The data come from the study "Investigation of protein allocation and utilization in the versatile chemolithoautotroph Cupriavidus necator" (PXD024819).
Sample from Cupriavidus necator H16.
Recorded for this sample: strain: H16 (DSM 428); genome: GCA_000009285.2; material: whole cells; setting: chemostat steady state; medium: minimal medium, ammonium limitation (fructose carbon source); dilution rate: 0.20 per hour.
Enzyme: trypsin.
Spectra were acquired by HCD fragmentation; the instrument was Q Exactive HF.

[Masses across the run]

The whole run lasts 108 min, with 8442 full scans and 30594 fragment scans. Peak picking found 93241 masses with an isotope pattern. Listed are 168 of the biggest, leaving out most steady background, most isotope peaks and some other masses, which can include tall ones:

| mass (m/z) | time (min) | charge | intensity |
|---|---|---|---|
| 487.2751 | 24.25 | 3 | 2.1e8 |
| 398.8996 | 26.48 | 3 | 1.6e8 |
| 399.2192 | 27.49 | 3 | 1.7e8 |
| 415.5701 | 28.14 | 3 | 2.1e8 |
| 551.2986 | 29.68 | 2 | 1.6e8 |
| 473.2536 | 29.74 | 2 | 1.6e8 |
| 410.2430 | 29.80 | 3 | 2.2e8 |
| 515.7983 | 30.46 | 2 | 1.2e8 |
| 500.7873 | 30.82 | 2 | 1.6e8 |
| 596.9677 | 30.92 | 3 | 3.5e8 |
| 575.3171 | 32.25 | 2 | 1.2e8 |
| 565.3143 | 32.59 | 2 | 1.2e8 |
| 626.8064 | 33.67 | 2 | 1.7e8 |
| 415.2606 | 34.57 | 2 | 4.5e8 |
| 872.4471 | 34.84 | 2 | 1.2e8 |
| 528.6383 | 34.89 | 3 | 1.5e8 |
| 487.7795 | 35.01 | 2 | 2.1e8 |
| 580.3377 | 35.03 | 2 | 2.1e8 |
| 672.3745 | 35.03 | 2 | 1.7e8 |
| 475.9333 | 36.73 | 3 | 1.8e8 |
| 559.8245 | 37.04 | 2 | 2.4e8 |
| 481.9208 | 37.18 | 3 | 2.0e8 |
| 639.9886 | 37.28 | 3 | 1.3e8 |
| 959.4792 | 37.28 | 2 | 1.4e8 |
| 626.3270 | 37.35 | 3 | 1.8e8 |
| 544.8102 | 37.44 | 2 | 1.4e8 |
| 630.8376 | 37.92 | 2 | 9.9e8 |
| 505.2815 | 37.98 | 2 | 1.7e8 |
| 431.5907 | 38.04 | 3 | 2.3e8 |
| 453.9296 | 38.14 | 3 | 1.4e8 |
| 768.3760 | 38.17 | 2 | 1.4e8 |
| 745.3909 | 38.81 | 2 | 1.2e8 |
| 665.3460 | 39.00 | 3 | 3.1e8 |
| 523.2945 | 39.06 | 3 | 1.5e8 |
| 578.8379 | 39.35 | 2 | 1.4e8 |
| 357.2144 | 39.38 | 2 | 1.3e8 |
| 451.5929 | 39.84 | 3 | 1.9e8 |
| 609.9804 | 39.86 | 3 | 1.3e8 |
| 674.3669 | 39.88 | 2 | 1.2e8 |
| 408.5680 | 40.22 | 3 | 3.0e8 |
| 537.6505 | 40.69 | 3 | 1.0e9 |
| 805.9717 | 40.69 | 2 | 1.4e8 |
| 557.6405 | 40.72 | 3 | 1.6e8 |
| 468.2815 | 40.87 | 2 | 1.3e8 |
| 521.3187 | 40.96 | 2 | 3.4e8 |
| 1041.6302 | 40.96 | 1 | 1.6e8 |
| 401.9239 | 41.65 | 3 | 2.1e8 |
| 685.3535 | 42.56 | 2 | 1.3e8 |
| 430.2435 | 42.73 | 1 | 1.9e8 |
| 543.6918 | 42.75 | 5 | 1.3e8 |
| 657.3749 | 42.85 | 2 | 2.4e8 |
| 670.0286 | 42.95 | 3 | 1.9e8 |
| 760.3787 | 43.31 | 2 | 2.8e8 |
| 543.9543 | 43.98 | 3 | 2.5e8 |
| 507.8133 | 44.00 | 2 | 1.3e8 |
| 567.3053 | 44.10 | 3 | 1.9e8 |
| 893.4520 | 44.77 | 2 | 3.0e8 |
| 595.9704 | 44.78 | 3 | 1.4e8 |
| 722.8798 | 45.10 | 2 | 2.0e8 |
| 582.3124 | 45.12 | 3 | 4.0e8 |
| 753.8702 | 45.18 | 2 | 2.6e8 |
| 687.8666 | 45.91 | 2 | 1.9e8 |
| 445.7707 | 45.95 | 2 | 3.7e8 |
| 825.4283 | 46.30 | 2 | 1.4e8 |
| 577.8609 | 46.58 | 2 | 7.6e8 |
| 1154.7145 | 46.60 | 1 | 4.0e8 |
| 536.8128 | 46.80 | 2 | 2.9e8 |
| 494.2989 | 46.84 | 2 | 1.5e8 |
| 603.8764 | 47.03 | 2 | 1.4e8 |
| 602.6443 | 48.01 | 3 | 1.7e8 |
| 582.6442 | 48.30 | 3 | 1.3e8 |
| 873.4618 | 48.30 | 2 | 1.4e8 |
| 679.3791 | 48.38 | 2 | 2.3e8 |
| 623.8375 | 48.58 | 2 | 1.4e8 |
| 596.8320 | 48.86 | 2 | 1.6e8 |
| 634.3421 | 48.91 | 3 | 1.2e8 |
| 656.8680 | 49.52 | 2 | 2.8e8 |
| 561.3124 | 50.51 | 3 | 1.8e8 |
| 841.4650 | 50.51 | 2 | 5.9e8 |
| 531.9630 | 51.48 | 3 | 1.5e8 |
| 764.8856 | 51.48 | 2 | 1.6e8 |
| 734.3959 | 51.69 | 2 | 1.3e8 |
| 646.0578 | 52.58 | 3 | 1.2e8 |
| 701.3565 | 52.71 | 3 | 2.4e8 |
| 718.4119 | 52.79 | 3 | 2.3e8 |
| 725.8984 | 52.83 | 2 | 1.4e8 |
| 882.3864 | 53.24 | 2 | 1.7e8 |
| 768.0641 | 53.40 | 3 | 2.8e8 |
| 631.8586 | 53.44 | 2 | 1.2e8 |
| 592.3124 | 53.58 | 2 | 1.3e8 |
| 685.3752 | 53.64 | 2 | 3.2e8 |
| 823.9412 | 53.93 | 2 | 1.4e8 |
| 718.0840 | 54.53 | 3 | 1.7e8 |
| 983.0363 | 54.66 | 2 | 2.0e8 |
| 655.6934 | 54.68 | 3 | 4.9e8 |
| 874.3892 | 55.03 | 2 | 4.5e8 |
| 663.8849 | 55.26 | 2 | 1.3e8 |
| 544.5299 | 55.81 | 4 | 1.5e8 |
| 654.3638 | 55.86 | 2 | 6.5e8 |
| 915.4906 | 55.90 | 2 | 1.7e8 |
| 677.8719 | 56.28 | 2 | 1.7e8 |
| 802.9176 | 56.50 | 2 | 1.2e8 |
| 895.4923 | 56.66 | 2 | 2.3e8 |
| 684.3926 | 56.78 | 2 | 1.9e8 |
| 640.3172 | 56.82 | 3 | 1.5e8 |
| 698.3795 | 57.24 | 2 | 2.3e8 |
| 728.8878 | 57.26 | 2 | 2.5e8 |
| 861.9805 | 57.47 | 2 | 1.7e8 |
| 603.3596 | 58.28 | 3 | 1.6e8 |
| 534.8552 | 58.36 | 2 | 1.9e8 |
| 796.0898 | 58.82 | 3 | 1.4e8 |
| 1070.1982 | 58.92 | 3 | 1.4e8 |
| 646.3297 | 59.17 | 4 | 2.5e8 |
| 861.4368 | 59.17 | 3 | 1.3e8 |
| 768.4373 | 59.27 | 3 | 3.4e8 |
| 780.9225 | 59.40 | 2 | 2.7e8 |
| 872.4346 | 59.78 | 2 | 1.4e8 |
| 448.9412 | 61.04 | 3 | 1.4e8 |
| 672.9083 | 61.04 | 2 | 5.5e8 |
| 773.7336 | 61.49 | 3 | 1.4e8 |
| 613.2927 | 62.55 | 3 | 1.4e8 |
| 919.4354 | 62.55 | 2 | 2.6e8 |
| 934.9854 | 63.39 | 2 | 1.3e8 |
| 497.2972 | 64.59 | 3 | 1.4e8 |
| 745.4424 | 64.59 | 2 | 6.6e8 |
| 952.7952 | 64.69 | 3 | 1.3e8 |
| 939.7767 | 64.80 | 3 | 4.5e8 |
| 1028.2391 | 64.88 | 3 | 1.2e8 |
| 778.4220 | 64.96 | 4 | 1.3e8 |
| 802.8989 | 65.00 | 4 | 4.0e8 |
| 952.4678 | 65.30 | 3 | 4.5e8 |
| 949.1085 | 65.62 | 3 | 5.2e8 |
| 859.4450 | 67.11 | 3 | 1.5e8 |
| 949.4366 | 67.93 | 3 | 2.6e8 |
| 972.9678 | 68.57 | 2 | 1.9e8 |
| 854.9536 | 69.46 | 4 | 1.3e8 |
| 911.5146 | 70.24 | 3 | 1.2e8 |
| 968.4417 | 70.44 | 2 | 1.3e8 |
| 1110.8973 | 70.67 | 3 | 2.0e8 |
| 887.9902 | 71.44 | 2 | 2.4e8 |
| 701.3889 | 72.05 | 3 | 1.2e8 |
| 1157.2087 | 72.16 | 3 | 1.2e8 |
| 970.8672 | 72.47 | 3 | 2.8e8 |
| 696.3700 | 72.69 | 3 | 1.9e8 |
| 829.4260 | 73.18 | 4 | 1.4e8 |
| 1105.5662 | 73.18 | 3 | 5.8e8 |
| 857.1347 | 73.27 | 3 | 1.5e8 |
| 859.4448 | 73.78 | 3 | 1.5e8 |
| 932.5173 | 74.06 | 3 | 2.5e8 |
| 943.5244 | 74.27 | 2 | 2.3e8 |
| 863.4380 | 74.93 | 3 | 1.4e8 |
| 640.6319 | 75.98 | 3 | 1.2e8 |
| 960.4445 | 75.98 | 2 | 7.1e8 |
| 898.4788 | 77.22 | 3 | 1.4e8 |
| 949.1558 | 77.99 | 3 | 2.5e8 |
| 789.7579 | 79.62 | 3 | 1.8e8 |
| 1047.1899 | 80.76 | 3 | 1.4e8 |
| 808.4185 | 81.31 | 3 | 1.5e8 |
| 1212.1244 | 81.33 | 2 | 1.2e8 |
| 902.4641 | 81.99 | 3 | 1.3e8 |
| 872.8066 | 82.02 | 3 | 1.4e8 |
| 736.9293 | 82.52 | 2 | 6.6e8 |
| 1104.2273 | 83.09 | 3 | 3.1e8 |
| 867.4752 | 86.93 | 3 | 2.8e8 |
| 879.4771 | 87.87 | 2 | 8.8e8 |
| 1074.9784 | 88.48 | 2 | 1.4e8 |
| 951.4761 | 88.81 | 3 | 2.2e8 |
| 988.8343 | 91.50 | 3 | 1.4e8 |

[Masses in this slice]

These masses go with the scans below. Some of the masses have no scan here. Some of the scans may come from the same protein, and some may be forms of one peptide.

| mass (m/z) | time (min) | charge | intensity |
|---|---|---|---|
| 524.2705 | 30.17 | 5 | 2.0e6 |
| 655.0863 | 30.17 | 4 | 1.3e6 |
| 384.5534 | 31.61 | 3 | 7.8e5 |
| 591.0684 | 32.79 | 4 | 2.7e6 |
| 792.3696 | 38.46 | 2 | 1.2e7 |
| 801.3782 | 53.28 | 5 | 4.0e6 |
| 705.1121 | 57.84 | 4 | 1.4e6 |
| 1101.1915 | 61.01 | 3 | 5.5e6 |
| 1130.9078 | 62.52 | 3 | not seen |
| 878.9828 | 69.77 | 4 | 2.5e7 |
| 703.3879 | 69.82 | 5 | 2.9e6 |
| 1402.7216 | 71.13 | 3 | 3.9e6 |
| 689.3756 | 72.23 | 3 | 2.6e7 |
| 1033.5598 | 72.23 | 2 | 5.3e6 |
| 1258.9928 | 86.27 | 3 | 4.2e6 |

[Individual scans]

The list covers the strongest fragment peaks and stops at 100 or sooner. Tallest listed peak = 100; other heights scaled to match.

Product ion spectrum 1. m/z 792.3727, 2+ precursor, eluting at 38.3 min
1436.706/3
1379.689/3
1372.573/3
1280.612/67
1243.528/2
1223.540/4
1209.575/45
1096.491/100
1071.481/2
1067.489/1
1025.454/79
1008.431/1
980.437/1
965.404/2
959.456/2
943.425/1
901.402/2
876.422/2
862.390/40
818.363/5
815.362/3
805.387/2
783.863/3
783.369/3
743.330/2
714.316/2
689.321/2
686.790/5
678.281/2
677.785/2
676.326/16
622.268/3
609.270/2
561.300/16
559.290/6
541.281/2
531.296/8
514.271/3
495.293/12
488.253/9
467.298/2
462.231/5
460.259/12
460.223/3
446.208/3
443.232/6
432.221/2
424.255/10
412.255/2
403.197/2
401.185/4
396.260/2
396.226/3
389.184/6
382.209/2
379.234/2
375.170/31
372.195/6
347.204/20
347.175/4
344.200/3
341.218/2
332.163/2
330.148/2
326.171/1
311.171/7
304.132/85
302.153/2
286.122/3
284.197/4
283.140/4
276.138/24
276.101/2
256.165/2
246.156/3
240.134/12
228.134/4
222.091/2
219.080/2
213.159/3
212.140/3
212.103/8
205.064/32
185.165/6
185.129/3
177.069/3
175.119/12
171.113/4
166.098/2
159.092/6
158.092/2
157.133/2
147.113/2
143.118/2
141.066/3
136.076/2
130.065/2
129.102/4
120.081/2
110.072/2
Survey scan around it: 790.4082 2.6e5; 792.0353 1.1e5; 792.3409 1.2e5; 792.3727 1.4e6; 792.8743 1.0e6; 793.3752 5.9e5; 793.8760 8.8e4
Best candidate: M(+15.99)GVALAYADDVDTAR
Match confidence: firm, 99%
Peak annotations: 175.119 [y1]; 246.156 [y2]; 347.204 [y3]; 462.231 [y4]; 561.300 [y5]; 676.326 [y6]; 862.390 [y8]; 1025.454 [y9]; 1096.491 [y10]; 1209.575 [y11]; 1280.612 [y12]; 1379.689 [y13]; 1436.706 [y14]; 205.064 [b2]; 304.132 [b3]; 375.170 [b4]; 488.253 [b5]; 559.290 [b6]; 158.092 [y1-NH3]; 1008.431 [y9-NH3]; 141.066 [b2-CH4SO]; 240.134 [b3-CH4SO]; 286.122 [b3-H2O]; 311.171 [b4-CH4SO]; 424.255 [b5-CH4SO]; 495.293 [b6-CH4SO]; 541.281 [b6-H2O]; 177.069 [a2]; 276.138 [a3]; 347.175 [a4]; 460.259 [a5]; 531.296 [a6]; 783.369 [precursor-H2O²⁺]; 783.863 [precursor-NH3²⁺]; 143.118 [internal-VA-CO]; 157.133 [internal-AL-CO]; 171.113 [internal-VA]; 185.129 [internal-AL]; 228.134 [internal-GVA]; 256.165 [internal-ALA]; 284.197 [internal-VAL]; 341.218 [internal-GVAL]; 136.076 [imm. Y]

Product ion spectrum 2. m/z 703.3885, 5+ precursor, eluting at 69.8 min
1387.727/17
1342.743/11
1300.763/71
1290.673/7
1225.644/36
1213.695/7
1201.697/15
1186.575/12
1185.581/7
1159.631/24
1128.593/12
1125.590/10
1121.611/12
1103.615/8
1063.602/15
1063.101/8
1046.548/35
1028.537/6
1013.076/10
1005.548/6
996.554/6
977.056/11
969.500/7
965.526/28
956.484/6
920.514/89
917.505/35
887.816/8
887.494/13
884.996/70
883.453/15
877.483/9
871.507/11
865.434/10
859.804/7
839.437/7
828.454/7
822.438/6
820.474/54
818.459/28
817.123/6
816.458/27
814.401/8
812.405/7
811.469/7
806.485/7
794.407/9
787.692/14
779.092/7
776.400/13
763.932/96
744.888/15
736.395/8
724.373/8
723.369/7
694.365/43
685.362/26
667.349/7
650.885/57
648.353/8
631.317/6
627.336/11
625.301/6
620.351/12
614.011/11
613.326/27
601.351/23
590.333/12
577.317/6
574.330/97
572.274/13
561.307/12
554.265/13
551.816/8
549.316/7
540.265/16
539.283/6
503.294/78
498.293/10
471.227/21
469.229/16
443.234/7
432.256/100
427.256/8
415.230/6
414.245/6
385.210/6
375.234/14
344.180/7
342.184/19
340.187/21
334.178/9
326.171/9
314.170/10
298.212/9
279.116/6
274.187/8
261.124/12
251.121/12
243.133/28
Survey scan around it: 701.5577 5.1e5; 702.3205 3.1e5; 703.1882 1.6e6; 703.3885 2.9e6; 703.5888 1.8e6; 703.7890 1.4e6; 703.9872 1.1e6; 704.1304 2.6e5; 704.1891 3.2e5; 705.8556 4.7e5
Best candidate: ALIEAEKPHLVVPEIEAIATPMLETLEAAGTVR isolated at M+1
Match confidence: firm, 99%
Peak annotations: 274.187 [y2]; 375.234 [y3]; 432.256 [y4]; 503.294 [y5]; 574.330 [y6]; 816.458 [y8]; 917.505 [y9]; 1046.548 [y10]; 1159.631 [y11]; 1290.673 [y12]; 1387.727 [y13]; 694.365 [y13²⁺]; 744.888 [y14²⁺]; 1005.548 [y28³⁺]; 298.212 [b3]; 427.256 [b4]; 498.293 [b5]; 627.336 [b6]; 551.816 [b10²⁺]; 1201.697 [b11]; 601.351 [b11²⁺]; 1300.763 [b12]; 650.885 [b12²⁺]; 763.932 [b14²⁺]; 820.474 [b15²⁺]; 884.996 [b16²⁺]; 590.333 [b16³⁺]; 920.514 [b17²⁺]; 614.011 [b17³⁺]; 977.056 [b18²⁺]; 1063.101 [b20²⁺]; 414.245 [y4-H2O]; 415.230 [y4-NH3]; 685.362 [y7-H2O]; 1028.537 [y10-H2O]; 811.469 [b15-H2O²⁺]; 243.133 [internal-IE]; 314.170 [internal-IEA]; 326.171 [internal-VPE]; 340.187 [internal-PEI]; 342.184 [internal-PML]; 344.180 [internal-LET]; 385.210 [internal-EAIA]; 443.234 [internal-TPML]; 469.229 [internal-PEIE]; 471.227 [internal-PMLE]; 540.265 [internal-PEIEA]; 572.274 [internal-PMLET]; 1063.602 [b20²⁺ iso1]

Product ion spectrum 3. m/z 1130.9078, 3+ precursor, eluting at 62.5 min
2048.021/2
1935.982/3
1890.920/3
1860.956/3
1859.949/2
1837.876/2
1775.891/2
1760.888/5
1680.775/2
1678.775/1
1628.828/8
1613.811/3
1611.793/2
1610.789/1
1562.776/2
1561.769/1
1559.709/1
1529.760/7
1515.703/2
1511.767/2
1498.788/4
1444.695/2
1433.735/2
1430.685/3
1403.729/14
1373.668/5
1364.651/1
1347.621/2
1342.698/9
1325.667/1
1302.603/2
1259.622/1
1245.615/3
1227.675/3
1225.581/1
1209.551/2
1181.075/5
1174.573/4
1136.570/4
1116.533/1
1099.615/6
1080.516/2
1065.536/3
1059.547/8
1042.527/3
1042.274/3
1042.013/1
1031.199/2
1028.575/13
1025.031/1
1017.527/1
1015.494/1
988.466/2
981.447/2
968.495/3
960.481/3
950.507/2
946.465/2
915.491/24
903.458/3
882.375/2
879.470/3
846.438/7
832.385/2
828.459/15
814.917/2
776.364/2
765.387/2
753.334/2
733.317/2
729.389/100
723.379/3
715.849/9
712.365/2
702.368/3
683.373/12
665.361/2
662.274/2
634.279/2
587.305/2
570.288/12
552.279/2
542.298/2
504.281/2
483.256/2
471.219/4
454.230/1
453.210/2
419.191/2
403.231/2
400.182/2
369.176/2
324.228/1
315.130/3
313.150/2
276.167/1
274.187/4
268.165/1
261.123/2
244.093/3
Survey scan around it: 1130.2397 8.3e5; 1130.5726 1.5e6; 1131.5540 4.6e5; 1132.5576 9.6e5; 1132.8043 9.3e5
Best candidate: SPGASAVIYGGVDAQGVVFDGVDQALSVPQTEVR isolated at M+2
Match confidence: firm, 98%
Peak annotations: 274.187 [y2]; 403.231 [y3]; 504.281 [y4]; 729.389 [y6]; 828.459 [y7]; 915.491 [y8]; 1028.575 [y9]; 1099.615 [y10]; 1227.675 [y11]; 1342.698 [y12]; 1498.788 [y14]; 1613.811 [y15]; 1760.888 [y16]; 1859.949 [y17]; 313.150 [b4]; 400.182 [b5]; 471.219 [b6]; 570.288 [b7]; 683.373 [b8]; 846.438 [b9]; 903.458 [b10]; 960.481 [b11]; 1059.547 [b12]; 1174.573 [b13]; 1245.615 [b14]; 1373.668 [b15]; 1430.685 [b16]; 1529.760 [b17]; 1628.828 [b18]; 1775.891 [b19]; 1890.920 [b20]; 712.365 [y6-NH3]; 1325.667 [y12-NH3]; 453.210 [b6-H2O]; 552.279 [b7-H2O]; 665.361 [b8-H2O]; 1611.793 [b18-NH3]; 244.093 [internal-DQ]; 315.130 [internal-DAQ]; 419.191 [internal-VFDG]; 483.256 [internal-PGASAV]; 1860.956 [y17 iso1]

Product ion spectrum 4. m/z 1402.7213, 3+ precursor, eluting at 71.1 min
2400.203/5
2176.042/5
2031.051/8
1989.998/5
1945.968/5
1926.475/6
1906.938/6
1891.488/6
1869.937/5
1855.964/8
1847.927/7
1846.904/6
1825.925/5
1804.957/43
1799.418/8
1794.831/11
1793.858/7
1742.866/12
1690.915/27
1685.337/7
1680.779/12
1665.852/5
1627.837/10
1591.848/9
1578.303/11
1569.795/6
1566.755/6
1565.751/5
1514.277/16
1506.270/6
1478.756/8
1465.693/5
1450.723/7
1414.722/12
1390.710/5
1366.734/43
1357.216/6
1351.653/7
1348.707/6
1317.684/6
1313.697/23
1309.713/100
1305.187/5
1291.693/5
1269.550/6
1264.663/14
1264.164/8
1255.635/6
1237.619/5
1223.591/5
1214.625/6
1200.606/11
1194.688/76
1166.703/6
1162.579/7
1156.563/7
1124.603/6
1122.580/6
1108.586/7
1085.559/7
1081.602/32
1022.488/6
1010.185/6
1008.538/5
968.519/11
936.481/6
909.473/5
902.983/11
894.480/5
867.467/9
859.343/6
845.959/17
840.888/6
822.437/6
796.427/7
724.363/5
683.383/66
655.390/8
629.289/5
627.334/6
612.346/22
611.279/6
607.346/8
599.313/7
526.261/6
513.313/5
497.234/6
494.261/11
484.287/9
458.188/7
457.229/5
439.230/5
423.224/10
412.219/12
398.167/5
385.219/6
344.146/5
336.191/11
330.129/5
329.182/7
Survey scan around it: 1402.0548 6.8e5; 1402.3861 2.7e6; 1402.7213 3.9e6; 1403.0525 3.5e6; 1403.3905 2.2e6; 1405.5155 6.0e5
Best candidate: RVEVQAPSTLLN(+0.98)GPQVNPEGKPDVVSDQAQVDDLLASLGF isolated at M+2
Match confidence: good, 90%
Peak annotations: 336.191 [y3]; 423.224 [y4]; 494.261 [y5]; 607.346 [y6]; 2400.203 [y23]; 1200.606 [y23²⁺]; 385.219 [b3]; 484.287 [b4]; 612.346 [b5]; 683.383 [b6]; 867.467 [b8]; 968.519 [b9]; 1081.602 [b10]; 1194.688 [b11]; 1309.713 [b12]; 1366.734 [b13]; 1591.848 [b15]; 796.427 [b15²⁺]; 1690.915 [b16]; 845.959 [b16²⁺]; 1804.957 [b17]; 902.983 [b17²⁺]; 2031.051 [b19]; 1108.586 [b21²⁺]; 1214.625 [b23²⁺]; 1264.164 [b24²⁺]; 1313.697 [b25²⁺]; 1357.216 [b26²⁺]; 1414.722 [b27²⁺]; 1478.756 [b28²⁺]; 1514.277 [b29²⁺]; 1578.303 [b30²⁺]; 1627.837 [b31²⁺]; 1685.337 [b32²⁺]; 1742.866 [b33²⁺]; 1799.418 [b34²⁺]; 1855.964 [b35²⁺]; 1291.693 [b12-H2O]; 1305.187 [b25-NH3²⁺]; 1569.795 [b30-NH3²⁺]; 1926.475 [b37-NH3²⁺]; 655.390 [a6]; 329.182 [internal-ASLG]; 330.129 [internal-VDD]; 344.146 [internal-DDL]; 398.167 [internal-N(+0.98)GPQ]; 412.219 [internal-PEGK]; 439.230 [internal-PQVN]; 457.229 [internal-DDLL]; 458.188 [internal-QVDD]; 627.334 [internal-PSTLLN(+0.98)]; 1264.663 [b24²⁺ iso1]

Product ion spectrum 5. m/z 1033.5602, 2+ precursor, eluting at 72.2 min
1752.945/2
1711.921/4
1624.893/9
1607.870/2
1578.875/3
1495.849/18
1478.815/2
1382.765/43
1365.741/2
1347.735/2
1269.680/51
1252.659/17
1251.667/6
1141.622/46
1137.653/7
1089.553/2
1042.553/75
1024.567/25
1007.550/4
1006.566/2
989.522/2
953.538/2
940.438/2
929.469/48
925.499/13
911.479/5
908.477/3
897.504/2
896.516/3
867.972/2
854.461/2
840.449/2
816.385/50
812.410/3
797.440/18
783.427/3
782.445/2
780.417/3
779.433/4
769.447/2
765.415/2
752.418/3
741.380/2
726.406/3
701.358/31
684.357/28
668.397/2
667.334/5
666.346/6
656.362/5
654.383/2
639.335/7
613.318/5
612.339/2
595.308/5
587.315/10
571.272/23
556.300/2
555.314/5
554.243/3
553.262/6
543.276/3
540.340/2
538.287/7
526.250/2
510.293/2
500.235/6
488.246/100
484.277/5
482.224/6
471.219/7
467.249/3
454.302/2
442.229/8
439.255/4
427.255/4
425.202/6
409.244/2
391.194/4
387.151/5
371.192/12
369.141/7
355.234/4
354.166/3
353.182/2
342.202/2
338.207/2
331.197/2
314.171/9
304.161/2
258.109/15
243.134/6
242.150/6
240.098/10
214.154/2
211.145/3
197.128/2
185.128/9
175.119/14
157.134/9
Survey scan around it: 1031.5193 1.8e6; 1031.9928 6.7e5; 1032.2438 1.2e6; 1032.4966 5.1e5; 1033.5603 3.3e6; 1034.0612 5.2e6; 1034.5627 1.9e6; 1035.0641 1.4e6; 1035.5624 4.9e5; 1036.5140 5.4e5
Best candidate: ALEQELLQVLIDNVPSER
Match confidence: firm, 99%
Peak annotations: 175.119 [y1]; 304.161 [y2]; 391.194 [y3]; 488.246 [y4]; 587.315 [y5]; 701.358 [y6]; 816.385 [y7]; 929.469 [y8]; 1042.553 [y9]; 1141.622 [y10]; 1269.680 [y11]; 1382.765 [y12]; 1495.849 [y13]; 1624.893 [y14]; 1752.945 [y15]; 185.128 [b2]; 314.171 [b3]; 442.229 [b4]; 571.272 [b5]; 684.357 [b6]; 797.440 [b7]; 925.499 [b8]; 1024.567 [b9]; 1137.653 [b10]; 1578.875 [b14]; 471.219 [y4-NH3]; 1251.667 [y11-H2O]; 1252.659 [y11-NH3]; 1478.815 [y13-NH3]; 1607.870 [y14-NH3]; 867.972 [y15-H2O²⁺]; 989.522 [y17-NH3²⁺]; 425.202 [b4-NH3]; 553.262 [b5-H2O]; 554.243 [b5-NH3]; 666.346 [b6-H2O]; 667.334 [b6-NH3]; 779.433 [b7-H2O]; 780.417 [b7-NH3]; 908.477 [b8-NH3]; 1006.566 [b9-H2O]; 1007.550 [b9-NH3]; 157.134 [a2]; 543.276 [a5]; 656.362 [a6]; 769.447 [a7]; 897.504 [a8]; 197.128 [internal-VP]; 214.154 [internal-LQ-CO]; 240.098 [internal-EQ-H2O]; 242.150 [internal-LQ]; 243.134 [internal-LE]; 258.109 [internal-EQ]; 342.202 [internal-LID]; 353.182 [internal-LEQ-H2O]; 355.234 [internal-LLQ]; 369.141 [internal-EQE-H2O]; 371.192 [internal-LEQ]; 387.151 [internal-EQE]; 454.302 [internal-LLQV]; 484.277 [internal-QELL]; 500.235 [internal-LEQE]

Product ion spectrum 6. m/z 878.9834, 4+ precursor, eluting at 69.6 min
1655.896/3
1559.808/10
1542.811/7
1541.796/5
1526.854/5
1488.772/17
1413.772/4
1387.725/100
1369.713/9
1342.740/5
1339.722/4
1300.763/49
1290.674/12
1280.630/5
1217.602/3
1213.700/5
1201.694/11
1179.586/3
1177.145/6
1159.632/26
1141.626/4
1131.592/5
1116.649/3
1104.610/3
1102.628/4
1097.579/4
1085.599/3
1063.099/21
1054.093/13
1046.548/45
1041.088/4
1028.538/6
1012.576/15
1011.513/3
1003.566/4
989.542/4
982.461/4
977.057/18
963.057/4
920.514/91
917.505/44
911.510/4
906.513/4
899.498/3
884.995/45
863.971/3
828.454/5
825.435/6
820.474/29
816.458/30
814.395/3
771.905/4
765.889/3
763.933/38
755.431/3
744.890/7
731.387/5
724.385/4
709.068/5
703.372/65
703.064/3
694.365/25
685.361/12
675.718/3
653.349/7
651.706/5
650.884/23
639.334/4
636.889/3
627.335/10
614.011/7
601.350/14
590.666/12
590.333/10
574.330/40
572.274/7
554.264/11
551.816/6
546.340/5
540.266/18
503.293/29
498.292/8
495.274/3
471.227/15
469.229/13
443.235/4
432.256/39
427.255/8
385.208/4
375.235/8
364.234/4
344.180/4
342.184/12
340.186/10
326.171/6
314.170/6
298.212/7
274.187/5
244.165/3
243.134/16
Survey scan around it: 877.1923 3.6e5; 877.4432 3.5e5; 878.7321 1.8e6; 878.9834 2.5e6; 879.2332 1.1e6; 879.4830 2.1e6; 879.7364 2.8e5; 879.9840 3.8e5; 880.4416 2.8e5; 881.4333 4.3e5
Best candidate: ALIEAEKPHLVVPEIEAIATPMLETLEAAGTVR isolated at M+1
Match confidence: firm, 99%
Peak annotations: 274.187 [y2]; 375.235 [y3]; 432.256 [y4]; 503.293 [y5]; 574.330 [y6]; 703.372 [y7]; 816.458 [y8]; 917.505 [y9]; 1046.548 [y10]; 1159.632 [y11]; 1290.674 [y12]; 1387.725 [y13]; 694.365 [y13²⁺]; 1488.772 [y14]; 744.890 [y14²⁺]; 1559.808 [y15]; 298.212 [b3]; 427.255 [b4]; 498.292 [b5]; 627.335 [b6]; 755.431 [b7]; 989.542 [b9]; 495.274 [b9²⁺]; 1102.628 [b10]; 551.816 [b10²⁺]; 1201.694 [b11]; 601.350 [b11²⁺]; 1300.763 [b12]; 650.884 [b12²⁺]; 1526.854 [b14]; 763.933 [b14²⁺]; 820.474 [b15²⁺]; 884.995 [b16²⁺]; 590.333 [b16³⁺]; 920.514 [b17²⁺]; 614.011 [b17³⁺]; 977.057 [b18²⁺]; 651.706 [b18³⁺]; 1012.576 [b19²⁺]; 1063.099 [b20²⁺]; 709.068 [b20³⁺]; 1177.145 [b22²⁺]; 899.498 [b25³⁺]; 685.361 [y7-H2O]; 1028.538 [y10-H2O]; 1141.626 [y11-H2O]; 1369.713 [y13-H2O]; 1541.796 [y15-H2O]; 1097.579 [y21-H2O²⁺]; 1085.599 [b10-NH3]; 911.510 [b17-H2O²⁺]; 1003.566 [b19-H2O²⁺]; 1054.093 [b20-H2O²⁺]; 1339.722 [b25-H2O²⁺]; 243.134 [internal-IE]; 314.170 [internal-IEA]; 326.171 [internal-VPE]; 340.186 [internal-PEI]; 342.184 [internal-PML]; 344.180 [internal-LET]; 385.208 [internal-EAIA]; 443.235 [internal-TPML]; 469.229 [internal-PEIE]; 471.227 [internal-PMLE]; 540.266 [internal-PEIEA]; 546.340 [internal-PHLVV]; 572.274 [internal-PMLET]; 653.349 [internal-PEIEAI]; 590.666 [b16³⁺ iso1]; 1542.811 [y15-H2O iso1]

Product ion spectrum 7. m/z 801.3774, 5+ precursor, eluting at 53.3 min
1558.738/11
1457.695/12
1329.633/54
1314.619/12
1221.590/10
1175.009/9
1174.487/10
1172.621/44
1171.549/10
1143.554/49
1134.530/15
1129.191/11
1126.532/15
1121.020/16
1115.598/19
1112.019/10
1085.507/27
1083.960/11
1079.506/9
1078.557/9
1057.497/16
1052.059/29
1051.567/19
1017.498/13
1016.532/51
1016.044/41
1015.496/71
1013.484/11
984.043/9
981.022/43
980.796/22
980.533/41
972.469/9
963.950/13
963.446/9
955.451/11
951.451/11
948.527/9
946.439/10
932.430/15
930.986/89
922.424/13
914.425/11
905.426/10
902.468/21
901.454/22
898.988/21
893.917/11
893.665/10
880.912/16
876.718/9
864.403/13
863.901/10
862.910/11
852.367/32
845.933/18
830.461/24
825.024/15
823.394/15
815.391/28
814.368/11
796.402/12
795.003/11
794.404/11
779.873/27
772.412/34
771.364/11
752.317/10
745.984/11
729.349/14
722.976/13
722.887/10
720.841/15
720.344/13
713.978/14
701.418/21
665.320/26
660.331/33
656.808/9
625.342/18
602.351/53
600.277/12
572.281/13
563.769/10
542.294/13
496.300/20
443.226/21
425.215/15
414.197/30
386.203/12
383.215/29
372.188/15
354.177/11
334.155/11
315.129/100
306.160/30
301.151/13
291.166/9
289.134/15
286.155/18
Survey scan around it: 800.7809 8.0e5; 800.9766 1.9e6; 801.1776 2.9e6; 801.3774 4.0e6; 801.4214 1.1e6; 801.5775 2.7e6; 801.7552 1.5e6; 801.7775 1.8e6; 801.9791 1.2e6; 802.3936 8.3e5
Best candidate: GEQVWFSEVSPRPHDTGMVTMATQWQNEFELHAR isolated at M+2
Match confidence: firm, 99%
Peak annotations: 383.215 [y3]; 496.300 [y4]; 625.342 [y5]; 772.412 [y6]; 901.454 [y7]; 1015.496 [y8]; 1143.554 [y9]; 572.281 [y9²⁺]; 1329.633 [y10]; 665.320 [y10²⁺]; 1457.695 [y11]; 729.349 [y11²⁺]; 1558.738 [y12]; 779.873 [y12²⁺]; 815.391 [y13²⁺]; 880.912 [y14²⁺]; 951.451 [y24³⁺]; 1013.484 [y26³⁺]; 1085.507 [y28³⁺]; 1134.530 [y29³⁺]; 315.129 [b3]; 414.197 [b4]; 600.277 [b5]; 955.451 [b17²⁺]; 1121.020 [b20²⁺]; 1126.532 [y9-NH3]; 563.769 [y9-NH3²⁺]; 656.808 [y10-NH3²⁺]; 720.344 [y11-H2O²⁺]; 720.841 [y11-NH3²⁺]; 771.364 [y12-NH3²⁺]; 922.424 [y15-H2O²⁺]; 946.439 [b17-H2O²⁺]; 1112.019 [b20-H2O²⁺]; 386.203 [a4]; 286.155 [internal-VW]; 301.151 [internal-ATQ]; 306.160 [internal-WF-CO]; 334.155 [internal-WF]

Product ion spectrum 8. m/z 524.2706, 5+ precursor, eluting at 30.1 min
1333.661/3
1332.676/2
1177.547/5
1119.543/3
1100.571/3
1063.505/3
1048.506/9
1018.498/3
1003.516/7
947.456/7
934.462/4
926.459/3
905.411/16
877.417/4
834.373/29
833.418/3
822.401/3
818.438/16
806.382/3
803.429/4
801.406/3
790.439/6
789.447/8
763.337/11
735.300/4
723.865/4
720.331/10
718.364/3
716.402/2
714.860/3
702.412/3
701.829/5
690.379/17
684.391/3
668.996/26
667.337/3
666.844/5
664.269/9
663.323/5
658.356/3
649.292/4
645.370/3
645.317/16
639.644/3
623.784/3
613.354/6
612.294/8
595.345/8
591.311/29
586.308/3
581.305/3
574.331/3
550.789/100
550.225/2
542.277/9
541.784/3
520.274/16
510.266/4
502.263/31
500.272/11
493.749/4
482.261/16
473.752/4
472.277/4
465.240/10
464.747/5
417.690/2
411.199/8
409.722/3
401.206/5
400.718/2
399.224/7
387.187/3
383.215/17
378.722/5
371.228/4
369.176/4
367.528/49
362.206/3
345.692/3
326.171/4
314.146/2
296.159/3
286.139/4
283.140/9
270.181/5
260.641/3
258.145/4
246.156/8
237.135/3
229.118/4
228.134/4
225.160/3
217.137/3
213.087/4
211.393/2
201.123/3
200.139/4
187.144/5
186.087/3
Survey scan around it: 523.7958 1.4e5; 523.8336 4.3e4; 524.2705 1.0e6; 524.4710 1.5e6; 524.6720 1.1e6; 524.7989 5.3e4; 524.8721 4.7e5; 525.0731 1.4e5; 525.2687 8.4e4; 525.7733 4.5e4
Best candidate: LGVETIAVDRYDNAPGQQVAHHAR
Match confidence: firm, 99%
Peak annotations: 246.156 [y2]; 383.215 [y3]; 520.274 [y4]; 260.641 [y4²⁺]; 591.311 [y5]; 296.159 [y5²⁺]; 690.379 [y6]; 345.692 [y6²⁺]; 818.438 [y7]; 409.722 [y7²⁺]; 473.752 [y8²⁺]; 1003.516 [y9]; 502.263 [y9²⁺]; 1100.571 [y10]; 550.789 [y10²⁺]; 367.528 [y10³⁺]; 586.308 [y11²⁺]; 612.294 [y16³⁺]; 645.317 [y17³⁺]; 668.996 [y18³⁺]; 270.181 [b3]; 399.224 [b4]; 500.272 [b5]; 613.354 [b6]; 684.391 [b7]; 1332.676 [b12]; 666.844 [b12²⁺]; 723.865 [b13²⁺]; 801.406 [y7-NH3]; 401.206 [y7-NH3²⁺]; 465.240 [y8-NH3²⁺]; 493.749 [y9-NH3²⁺]; 542.277 [y10-NH3²⁺]; 482.261 [b5-H2O]; 595.345 [b6-H2O]; 714.860 [b13-H2O²⁺]; 371.228 [a4]; 472.277 [a5]; 186.087 [internal-NA]; 200.139 [internal-QV-CO]; 201.123 [internal-VE-CO]; 228.134 [internal-QV]; 229.118 [internal-VE]; 283.140 [internal-NAP]; 286.139 [internal-GVE]; 314.146 [internal-GQQ]; 387.187 [internal-GVET]; 411.199 [internal-PGQQ]; 510.266 [internal-PGQQV]; 550.225 [internal-DRYD]; 581.305 [internal-PGQQVA]

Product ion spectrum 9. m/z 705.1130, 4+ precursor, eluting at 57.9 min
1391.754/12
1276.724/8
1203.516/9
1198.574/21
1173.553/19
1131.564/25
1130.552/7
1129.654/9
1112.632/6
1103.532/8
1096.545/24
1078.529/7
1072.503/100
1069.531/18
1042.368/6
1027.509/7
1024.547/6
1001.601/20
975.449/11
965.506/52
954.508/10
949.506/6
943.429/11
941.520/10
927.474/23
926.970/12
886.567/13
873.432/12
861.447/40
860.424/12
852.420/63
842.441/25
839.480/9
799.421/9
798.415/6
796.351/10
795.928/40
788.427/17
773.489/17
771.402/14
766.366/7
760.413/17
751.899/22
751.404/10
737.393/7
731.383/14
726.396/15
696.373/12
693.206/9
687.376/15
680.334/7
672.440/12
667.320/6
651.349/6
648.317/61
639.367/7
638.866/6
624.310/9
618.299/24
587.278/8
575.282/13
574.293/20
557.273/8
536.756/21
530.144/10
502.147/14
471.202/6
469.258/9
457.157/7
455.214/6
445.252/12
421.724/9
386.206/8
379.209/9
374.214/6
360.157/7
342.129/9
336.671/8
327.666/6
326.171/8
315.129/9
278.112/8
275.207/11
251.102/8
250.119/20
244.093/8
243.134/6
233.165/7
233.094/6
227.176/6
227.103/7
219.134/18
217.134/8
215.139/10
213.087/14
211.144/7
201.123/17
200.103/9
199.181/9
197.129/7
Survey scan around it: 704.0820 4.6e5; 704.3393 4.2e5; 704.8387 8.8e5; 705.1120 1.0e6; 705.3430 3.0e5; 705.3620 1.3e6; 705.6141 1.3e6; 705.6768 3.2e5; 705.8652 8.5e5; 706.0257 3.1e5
Best candidate: ATNSHLLDIMMAQDFQDLTGQVIKK
Match confidence: firm, 99%
Peak annotations: 275.207 [y2]; 672.440 [y6]; 773.489 [y7]; 886.567 [y8]; 1001.601 [y9]; 1129.654 [y10]; 1276.724 [y11]; 638.866 [y11²⁺]; 1391.754 [y12]; 696.373 [y12²⁺]; 760.413 [y13²⁺]; 795.928 [y14²⁺]; 861.447 [y15²⁺]; 926.970 [y16²⁺]; 624.310 [b6]; 737.393 [b7]; 852.420 [b8]; 965.506 [b9]; 1096.545 [b10]; 1112.632 [y10-NH3]; 687.376 [y12-H2O²⁺]; 751.404 [y13-H2O²⁺]; 751.899 [y13-NH3²⁺]; 1078.529 [b10-H2O]; 315.129 [internal-AQD]; 360.157 [internal-DIM]; 386.206 [internal-TGQV]; 639.367 [y11²⁺ iso1]; 927.474 [y16²⁺ iso1]

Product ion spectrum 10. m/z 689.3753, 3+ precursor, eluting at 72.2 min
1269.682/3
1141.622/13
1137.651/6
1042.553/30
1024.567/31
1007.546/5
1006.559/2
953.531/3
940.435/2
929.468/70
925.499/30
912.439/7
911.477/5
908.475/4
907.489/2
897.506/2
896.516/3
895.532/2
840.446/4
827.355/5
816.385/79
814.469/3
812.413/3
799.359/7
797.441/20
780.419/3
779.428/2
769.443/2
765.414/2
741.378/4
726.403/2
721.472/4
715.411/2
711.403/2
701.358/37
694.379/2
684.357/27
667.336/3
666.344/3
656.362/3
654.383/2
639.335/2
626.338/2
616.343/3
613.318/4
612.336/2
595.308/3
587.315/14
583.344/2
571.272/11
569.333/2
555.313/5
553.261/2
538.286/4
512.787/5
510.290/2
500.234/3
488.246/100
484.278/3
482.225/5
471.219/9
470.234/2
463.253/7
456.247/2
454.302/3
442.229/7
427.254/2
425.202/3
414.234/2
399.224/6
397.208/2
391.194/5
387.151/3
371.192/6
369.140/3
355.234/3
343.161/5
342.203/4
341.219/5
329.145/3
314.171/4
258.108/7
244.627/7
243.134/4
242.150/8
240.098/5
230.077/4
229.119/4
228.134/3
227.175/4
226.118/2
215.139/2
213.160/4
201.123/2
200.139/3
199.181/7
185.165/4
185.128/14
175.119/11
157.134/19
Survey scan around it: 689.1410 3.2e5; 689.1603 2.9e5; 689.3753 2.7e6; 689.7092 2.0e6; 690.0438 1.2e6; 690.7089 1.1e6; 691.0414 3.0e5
Same neutral mass as scan 5, in a different charge state and at about the same time. The peaks in common include scan 5's y4, y5, y6, y7, y8, y9, y10 and y11.
Best candidate: ALEQELLQVLIDNVPSER
Match confidence: firm, 99%
Peak annotations: 175.119 [y1]; 391.194 [y3]; 488.246 [y4]; 244.627 [y4²⁺]; 587.315 [y5]; 701.358 [y6]; 816.385 [y7]; 929.468 [y8]; 1042.553 [y9]; 1141.622 [y10]; 1269.682 [y11]; 185.128 [b2]; 314.171 [b3]; 442.229 [b4]; 571.272 [b5]; 684.357 [b6]; 797.441 [b7]; 925.499 [b8]; 1024.567 [b9]; 1137.651 [b10]; 470.234 [y4-H2O]; 471.219 [y4-NH3]; 799.359 [y7-NH3]; 912.439 [y8-NH3]; 626.338 [y11-H2O²⁺]; 425.202 [b4-NH3]; 553.261 [b5-H2O]; 666.344 [b6-H2O]; 667.336 [b6-NH3]; 779.428 [b7-H2O]; 780.419 [b7-NH3]; 907.489 [b8-H2O]; 908.475 [b8-NH3]; 1006.559 [b9-H2O]; 1007.546 [b9-NH3]; 157.134 [a2]; 414.234 [a4]; 656.362 [a6]; 769.443 [a7]; 897.506 [a8]; 185.165 [internal-VL-CO]; 199.181 [internal-LL-CO]; 200.139 [internal-QV-CO]; 201.123 [internal-ID-CO]; 213.160 [internal-VL]; 215.139 [internal-LE-CO]; 227.175 [internal-LL]; 228.134 [internal-QV]; 229.119 [internal-ID]; 230.077 [internal-DN]; 240.098 [internal-EQ-H2O]; 242.150 [internal-LQ]; 243.134 [internal-LE]; 258.108 [internal-EQ]; 329.145 [internal-DNV]; 341.219 [internal-LQV]; 342.203 [internal-LID]; 343.161 [internal-IDN]; 355.234 [internal-LLQ]; 369.140 [internal-EQE-H2O]; 371.192 [internal-LEQ]; 387.151 [internal-EQE]; 454.302 [internal-LLQV]; 456.247 [internal-LIDN]; 484.278 [internal-QELL]; 500.234 [internal-LEQE]

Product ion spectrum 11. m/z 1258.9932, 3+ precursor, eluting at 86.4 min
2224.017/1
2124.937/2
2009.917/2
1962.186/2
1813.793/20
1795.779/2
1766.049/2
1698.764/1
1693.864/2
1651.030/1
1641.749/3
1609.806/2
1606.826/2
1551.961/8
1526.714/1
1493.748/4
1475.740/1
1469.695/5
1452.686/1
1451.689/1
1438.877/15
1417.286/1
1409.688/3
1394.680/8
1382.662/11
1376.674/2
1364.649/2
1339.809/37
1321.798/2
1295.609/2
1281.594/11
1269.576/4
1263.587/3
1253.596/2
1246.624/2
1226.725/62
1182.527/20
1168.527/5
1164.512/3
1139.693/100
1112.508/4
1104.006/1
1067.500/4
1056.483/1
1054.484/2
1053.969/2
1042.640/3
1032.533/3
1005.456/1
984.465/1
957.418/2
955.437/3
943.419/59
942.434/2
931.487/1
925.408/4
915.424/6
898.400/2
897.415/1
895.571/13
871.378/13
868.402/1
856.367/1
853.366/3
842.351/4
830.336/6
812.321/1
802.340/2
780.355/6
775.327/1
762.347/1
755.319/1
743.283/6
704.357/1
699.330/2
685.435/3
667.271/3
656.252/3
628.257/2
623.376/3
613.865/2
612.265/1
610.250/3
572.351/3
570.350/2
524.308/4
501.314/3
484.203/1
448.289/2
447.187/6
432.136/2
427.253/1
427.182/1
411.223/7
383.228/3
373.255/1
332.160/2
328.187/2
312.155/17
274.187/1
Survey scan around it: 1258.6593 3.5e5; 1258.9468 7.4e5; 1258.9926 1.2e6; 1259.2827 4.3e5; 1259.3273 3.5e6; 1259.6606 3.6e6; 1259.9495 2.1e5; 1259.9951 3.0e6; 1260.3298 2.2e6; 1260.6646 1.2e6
Best candidate: no peptide assigned

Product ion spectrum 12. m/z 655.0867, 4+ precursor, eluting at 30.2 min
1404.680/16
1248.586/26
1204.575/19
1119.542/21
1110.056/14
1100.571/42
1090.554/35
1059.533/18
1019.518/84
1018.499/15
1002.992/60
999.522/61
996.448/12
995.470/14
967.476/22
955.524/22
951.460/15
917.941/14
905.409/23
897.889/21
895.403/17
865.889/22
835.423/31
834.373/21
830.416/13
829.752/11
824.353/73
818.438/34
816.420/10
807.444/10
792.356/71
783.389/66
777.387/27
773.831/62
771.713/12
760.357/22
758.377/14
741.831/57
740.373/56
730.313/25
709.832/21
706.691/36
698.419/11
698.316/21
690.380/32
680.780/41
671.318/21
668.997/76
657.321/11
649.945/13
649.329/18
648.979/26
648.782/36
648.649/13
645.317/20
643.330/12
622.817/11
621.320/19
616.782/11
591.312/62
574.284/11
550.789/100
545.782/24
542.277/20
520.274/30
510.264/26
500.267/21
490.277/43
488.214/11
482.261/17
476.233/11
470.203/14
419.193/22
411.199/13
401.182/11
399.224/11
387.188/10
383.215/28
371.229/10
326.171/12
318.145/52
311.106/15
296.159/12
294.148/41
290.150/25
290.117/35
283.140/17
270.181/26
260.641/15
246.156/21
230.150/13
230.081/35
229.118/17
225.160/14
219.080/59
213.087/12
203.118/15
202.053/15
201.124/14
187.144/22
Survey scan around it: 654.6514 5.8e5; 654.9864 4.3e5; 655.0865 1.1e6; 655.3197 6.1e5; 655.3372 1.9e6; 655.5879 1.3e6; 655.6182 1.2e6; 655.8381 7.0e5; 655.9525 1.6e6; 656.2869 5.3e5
Same neutral mass as scan 8, in a different charge state and at about the same time. The peaks in common include scan 8's y5, y5²⁺, y6, y7, y10, y10²⁺, y17³⁺ and y18³⁺.
Best candidate: LGVETIAVDRYDNAPGQQVAHHAR
Match confidence: firm, 99%
Peak annotations: 246.156 [y2]; 383.215 [y3]; 520.274 [y4]; 260.641 [y4²⁺]; 591.312 [y5]; 296.159 [y5²⁺]; 690.380 [y6]; 818.438 [y7]; 1100.571 [y10]; 550.789 [y10²⁺]; 643.330 [y12²⁺]; 917.941 [y16²⁺]; 967.476 [y17²⁺]; 645.317 [y17³⁺]; 1002.992 [y18²⁺]; 668.997 [y18³⁺]; 1059.533 [y19²⁺]; 706.691 [y19³⁺]; 1110.056 [y20²⁺]; 740.373 [y20³⁺]; 783.389 [y21³⁺]; 835.423 [y23³⁺]; 270.181 [b3]; 399.224 [b4]; 500.267 [b5]; 574.284 [y5-NH3]; 542.277 [y10-NH3²⁺]; 482.261 [b5-H2O]; 371.229 [a4]; 283.140 [internal-NAP]; 387.188 [internal-GVET]; 411.199 [internal-PGQQ]; 510.264 [internal-PGQQV]
Looks chimeric with: RFGVEGGTGTGGQHMPFAR/3 at m/z 654.65, with 490.277 [y4]; 621.320 [y5]; 758.377 [y6]; 1204.575 [b13]

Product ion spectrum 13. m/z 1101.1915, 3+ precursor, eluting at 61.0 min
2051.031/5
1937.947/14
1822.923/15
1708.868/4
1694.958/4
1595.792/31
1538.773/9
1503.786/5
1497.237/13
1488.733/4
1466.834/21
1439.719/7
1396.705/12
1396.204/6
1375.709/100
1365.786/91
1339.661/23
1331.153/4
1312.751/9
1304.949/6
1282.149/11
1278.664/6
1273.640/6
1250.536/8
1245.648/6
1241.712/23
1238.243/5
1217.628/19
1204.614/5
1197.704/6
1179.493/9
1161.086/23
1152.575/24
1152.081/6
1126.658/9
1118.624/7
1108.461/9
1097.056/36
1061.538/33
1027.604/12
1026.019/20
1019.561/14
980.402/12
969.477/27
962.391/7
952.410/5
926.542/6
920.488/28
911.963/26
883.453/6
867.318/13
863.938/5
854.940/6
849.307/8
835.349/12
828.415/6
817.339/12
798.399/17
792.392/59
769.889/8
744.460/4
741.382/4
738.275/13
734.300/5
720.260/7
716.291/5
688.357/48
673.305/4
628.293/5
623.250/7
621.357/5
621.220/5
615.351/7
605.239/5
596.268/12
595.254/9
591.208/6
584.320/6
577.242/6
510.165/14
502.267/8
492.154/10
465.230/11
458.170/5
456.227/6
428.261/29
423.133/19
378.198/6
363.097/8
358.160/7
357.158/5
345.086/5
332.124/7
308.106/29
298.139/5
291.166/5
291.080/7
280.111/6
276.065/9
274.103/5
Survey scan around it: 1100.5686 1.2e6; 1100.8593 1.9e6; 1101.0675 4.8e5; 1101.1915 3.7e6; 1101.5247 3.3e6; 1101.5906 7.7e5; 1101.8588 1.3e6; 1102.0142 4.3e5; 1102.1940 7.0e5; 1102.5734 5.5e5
Best candidate: FC(+57.02)DSLDELQAAIDGGIGYPC(+57.02)VVKPVMSSSGK isolated at M+1
Match confidence: firm, 99%
Peak annotations: 291.166 [y3]; 378.198 [y4]; 465.230 [y5]; 596.268 [y6]; 792.392 [y8]; 920.488 [y9]; 1019.561 [y10]; 1118.624 [y11]; 1278.664 [y12]; 1375.709 [y13]; 688.357 [y13²⁺]; 1538.773 [y14]; 769.889 [y14²⁺]; 1595.792 [y15]; 798.399 [y15²⁺]; 1708.868 [y16]; 854.940 [y16²⁺]; 883.453 [y17²⁺]; 1822.923 [y18]; 911.963 [y18²⁺]; 1937.947 [y19]; 969.477 [y19²⁺]; 2051.031 [y20]; 1026.019 [y20²⁺]; 1061.538 [y21²⁺]; 1097.056 [y22²⁺]; 1161.086 [y23²⁺]; 1217.628 [y24²⁺]; 1282.149 [y25²⁺]; 1339.661 [y26²⁺]; 1396.204 [y27²⁺]; 1439.719 [y28²⁺]; 1497.237 [y29²⁺]; 308.106 [b2]; 423.133 [b3]; 510.165 [b4]; 623.250 [b5]; 738.275 [b6]; 867.318 [b7]; 980.402 [b8]; 1108.461 [b9]; 1179.493 [b10]; 1250.536 [b11]; 1152.081 [y23-H2O²⁺]; 1152.575 [y23-NH3²⁺]; 1273.640 [y25-NH3²⁺]; 1331.153 [y26-NH3²⁺]; 1488.733 [y29-NH3²⁺]; 492.154 [b4-H2O]; 605.239 [b5-H2O]; 720.260 [b6-H2O]; 849.307 [b7-H2O]; 962.391 [b8-H2O]; 280.111 [a2]; 595.254 [a5]; 952.410 [a8]; 276.065 [internal-C(+57.02)D]; 345.086 [internal-C(+57.02)DS-H2O]; 357.158 [internal-PC(+57.02)V]; 358.160 [internal-LDE]; 363.097 [internal-C(+57.02)DS]; 456.227 [internal-PC(+57.02)VV]; 584.320 [internal-PC(+57.02)VVK]; 1396.705 [y27²⁺ iso1]

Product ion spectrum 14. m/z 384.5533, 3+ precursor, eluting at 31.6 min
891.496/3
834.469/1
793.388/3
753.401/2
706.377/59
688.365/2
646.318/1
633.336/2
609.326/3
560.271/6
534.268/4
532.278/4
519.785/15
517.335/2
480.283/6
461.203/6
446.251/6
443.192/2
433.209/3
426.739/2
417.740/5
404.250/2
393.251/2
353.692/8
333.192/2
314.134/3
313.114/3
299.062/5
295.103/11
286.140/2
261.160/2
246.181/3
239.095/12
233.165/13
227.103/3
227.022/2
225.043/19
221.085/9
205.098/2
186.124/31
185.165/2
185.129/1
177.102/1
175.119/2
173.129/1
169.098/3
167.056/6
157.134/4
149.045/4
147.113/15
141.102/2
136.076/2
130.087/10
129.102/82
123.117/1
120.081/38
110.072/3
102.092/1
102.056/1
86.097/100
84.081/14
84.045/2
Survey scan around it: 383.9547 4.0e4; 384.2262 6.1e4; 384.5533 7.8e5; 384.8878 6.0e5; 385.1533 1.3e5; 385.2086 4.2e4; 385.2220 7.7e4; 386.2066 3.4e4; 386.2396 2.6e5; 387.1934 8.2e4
Best candidate: LFGKPESFVK
Match confidence: firm, 99%
Peak annotations: 147.113 [y1]; 246.181 [y2]; 393.251 [y3]; 480.283 [y4]; 609.326 [y5]; 706.377 [y6]; 353.692 [y6²⁺]; 834.469 [y7]; 417.740 [y7²⁺]; 891.496 [y8]; 446.251 [y8²⁺]; 519.785 [y9²⁺]; 261.160 [b2]; 129.102 [y1-H2O]; 130.087 [y1-NH3]; 688.365 [y6-H2O]; 233.165 [a2]; 177.102 [internal-FG-CO]; 186.124 [internal-GK]; 205.098 [internal-FG]; 227.103 [internal-PE]; 314.134 [internal-PES]; 333.192 [internal-FGK]; 461.203 [internal-PESF]; 560.271 [internal-PESFV]; 84.045 [imm. E-H2O]; 84.081 [imm. K-NH3]; 86.097 [imm. L/I]; 102.056 [imm. E]; 120.081 [imm. F]

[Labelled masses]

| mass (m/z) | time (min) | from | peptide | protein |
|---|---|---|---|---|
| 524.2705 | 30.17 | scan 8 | LGVETIAVDRYDNAPGQQVAHHAR | purT |
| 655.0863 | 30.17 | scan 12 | LGVETIAVDRYDNAPGQQVAHHAR | purT |
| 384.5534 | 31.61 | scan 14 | LFGKPESFVK | purT |
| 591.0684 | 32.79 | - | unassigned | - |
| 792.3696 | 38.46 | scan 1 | M(+15.99)GVALAYADDVDTAR | purT |
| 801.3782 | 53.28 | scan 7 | GEQVWFSEVSPRPHDTGMVTMATQWQNEFELHAR isolated at M+2 | purT |
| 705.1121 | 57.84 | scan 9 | ATNSHLLDIMMAQDFQDLTGQVIKK | cheZ1 |
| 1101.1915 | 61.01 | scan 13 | FC(+57.02)DSLDELQAAIDGGIGYPC(+57.02)VVKPVMSSSGK isolated at M+1 | purT |
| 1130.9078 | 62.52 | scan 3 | SPGASAVIYGGVDAQGVVFDGVDQALSVPQTEVR isolated at M+2 | purT |
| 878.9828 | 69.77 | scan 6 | ALIEAEKPHLVVPEIEAIATPMLETLEAAGTVR isolated at M+1 | purT |
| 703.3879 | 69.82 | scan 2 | ALIEAEKPHLVVPEIEAIATPMLETLEAAGTVR isolated at M+1 | purT |
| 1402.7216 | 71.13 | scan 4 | RVEVQAPSTLLN(+0.98)GPQVNPEGKPDVVSDQAQVDDLLASLGF isolated at M+2 | cheZ1 |
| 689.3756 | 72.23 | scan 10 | ALEQELLQVLIDNVPSER | cheZ1 |
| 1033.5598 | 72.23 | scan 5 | ALEQELLQVLIDNVPSER | cheZ1 |
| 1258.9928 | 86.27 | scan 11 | unassigned | - |

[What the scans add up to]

- Scans 1, 2, 3, 6, 7, 8, 12, 13 and 14: 7 peptides of Formate-dependent phosphoribosylglycinamide formyltransferase (purT, Q0KAH8). These scans cover residues 34-57, 69-101, 135-165, 279-312, 325-368 and 371-385 of its 401 residues.
- Scans 4, 5, 9 and 10: 3 peptides of Protein phosphatase CheZ (cheZ1, Q0K4M8). These scans cover residues 123-147 and 154-211 of its 211 residues.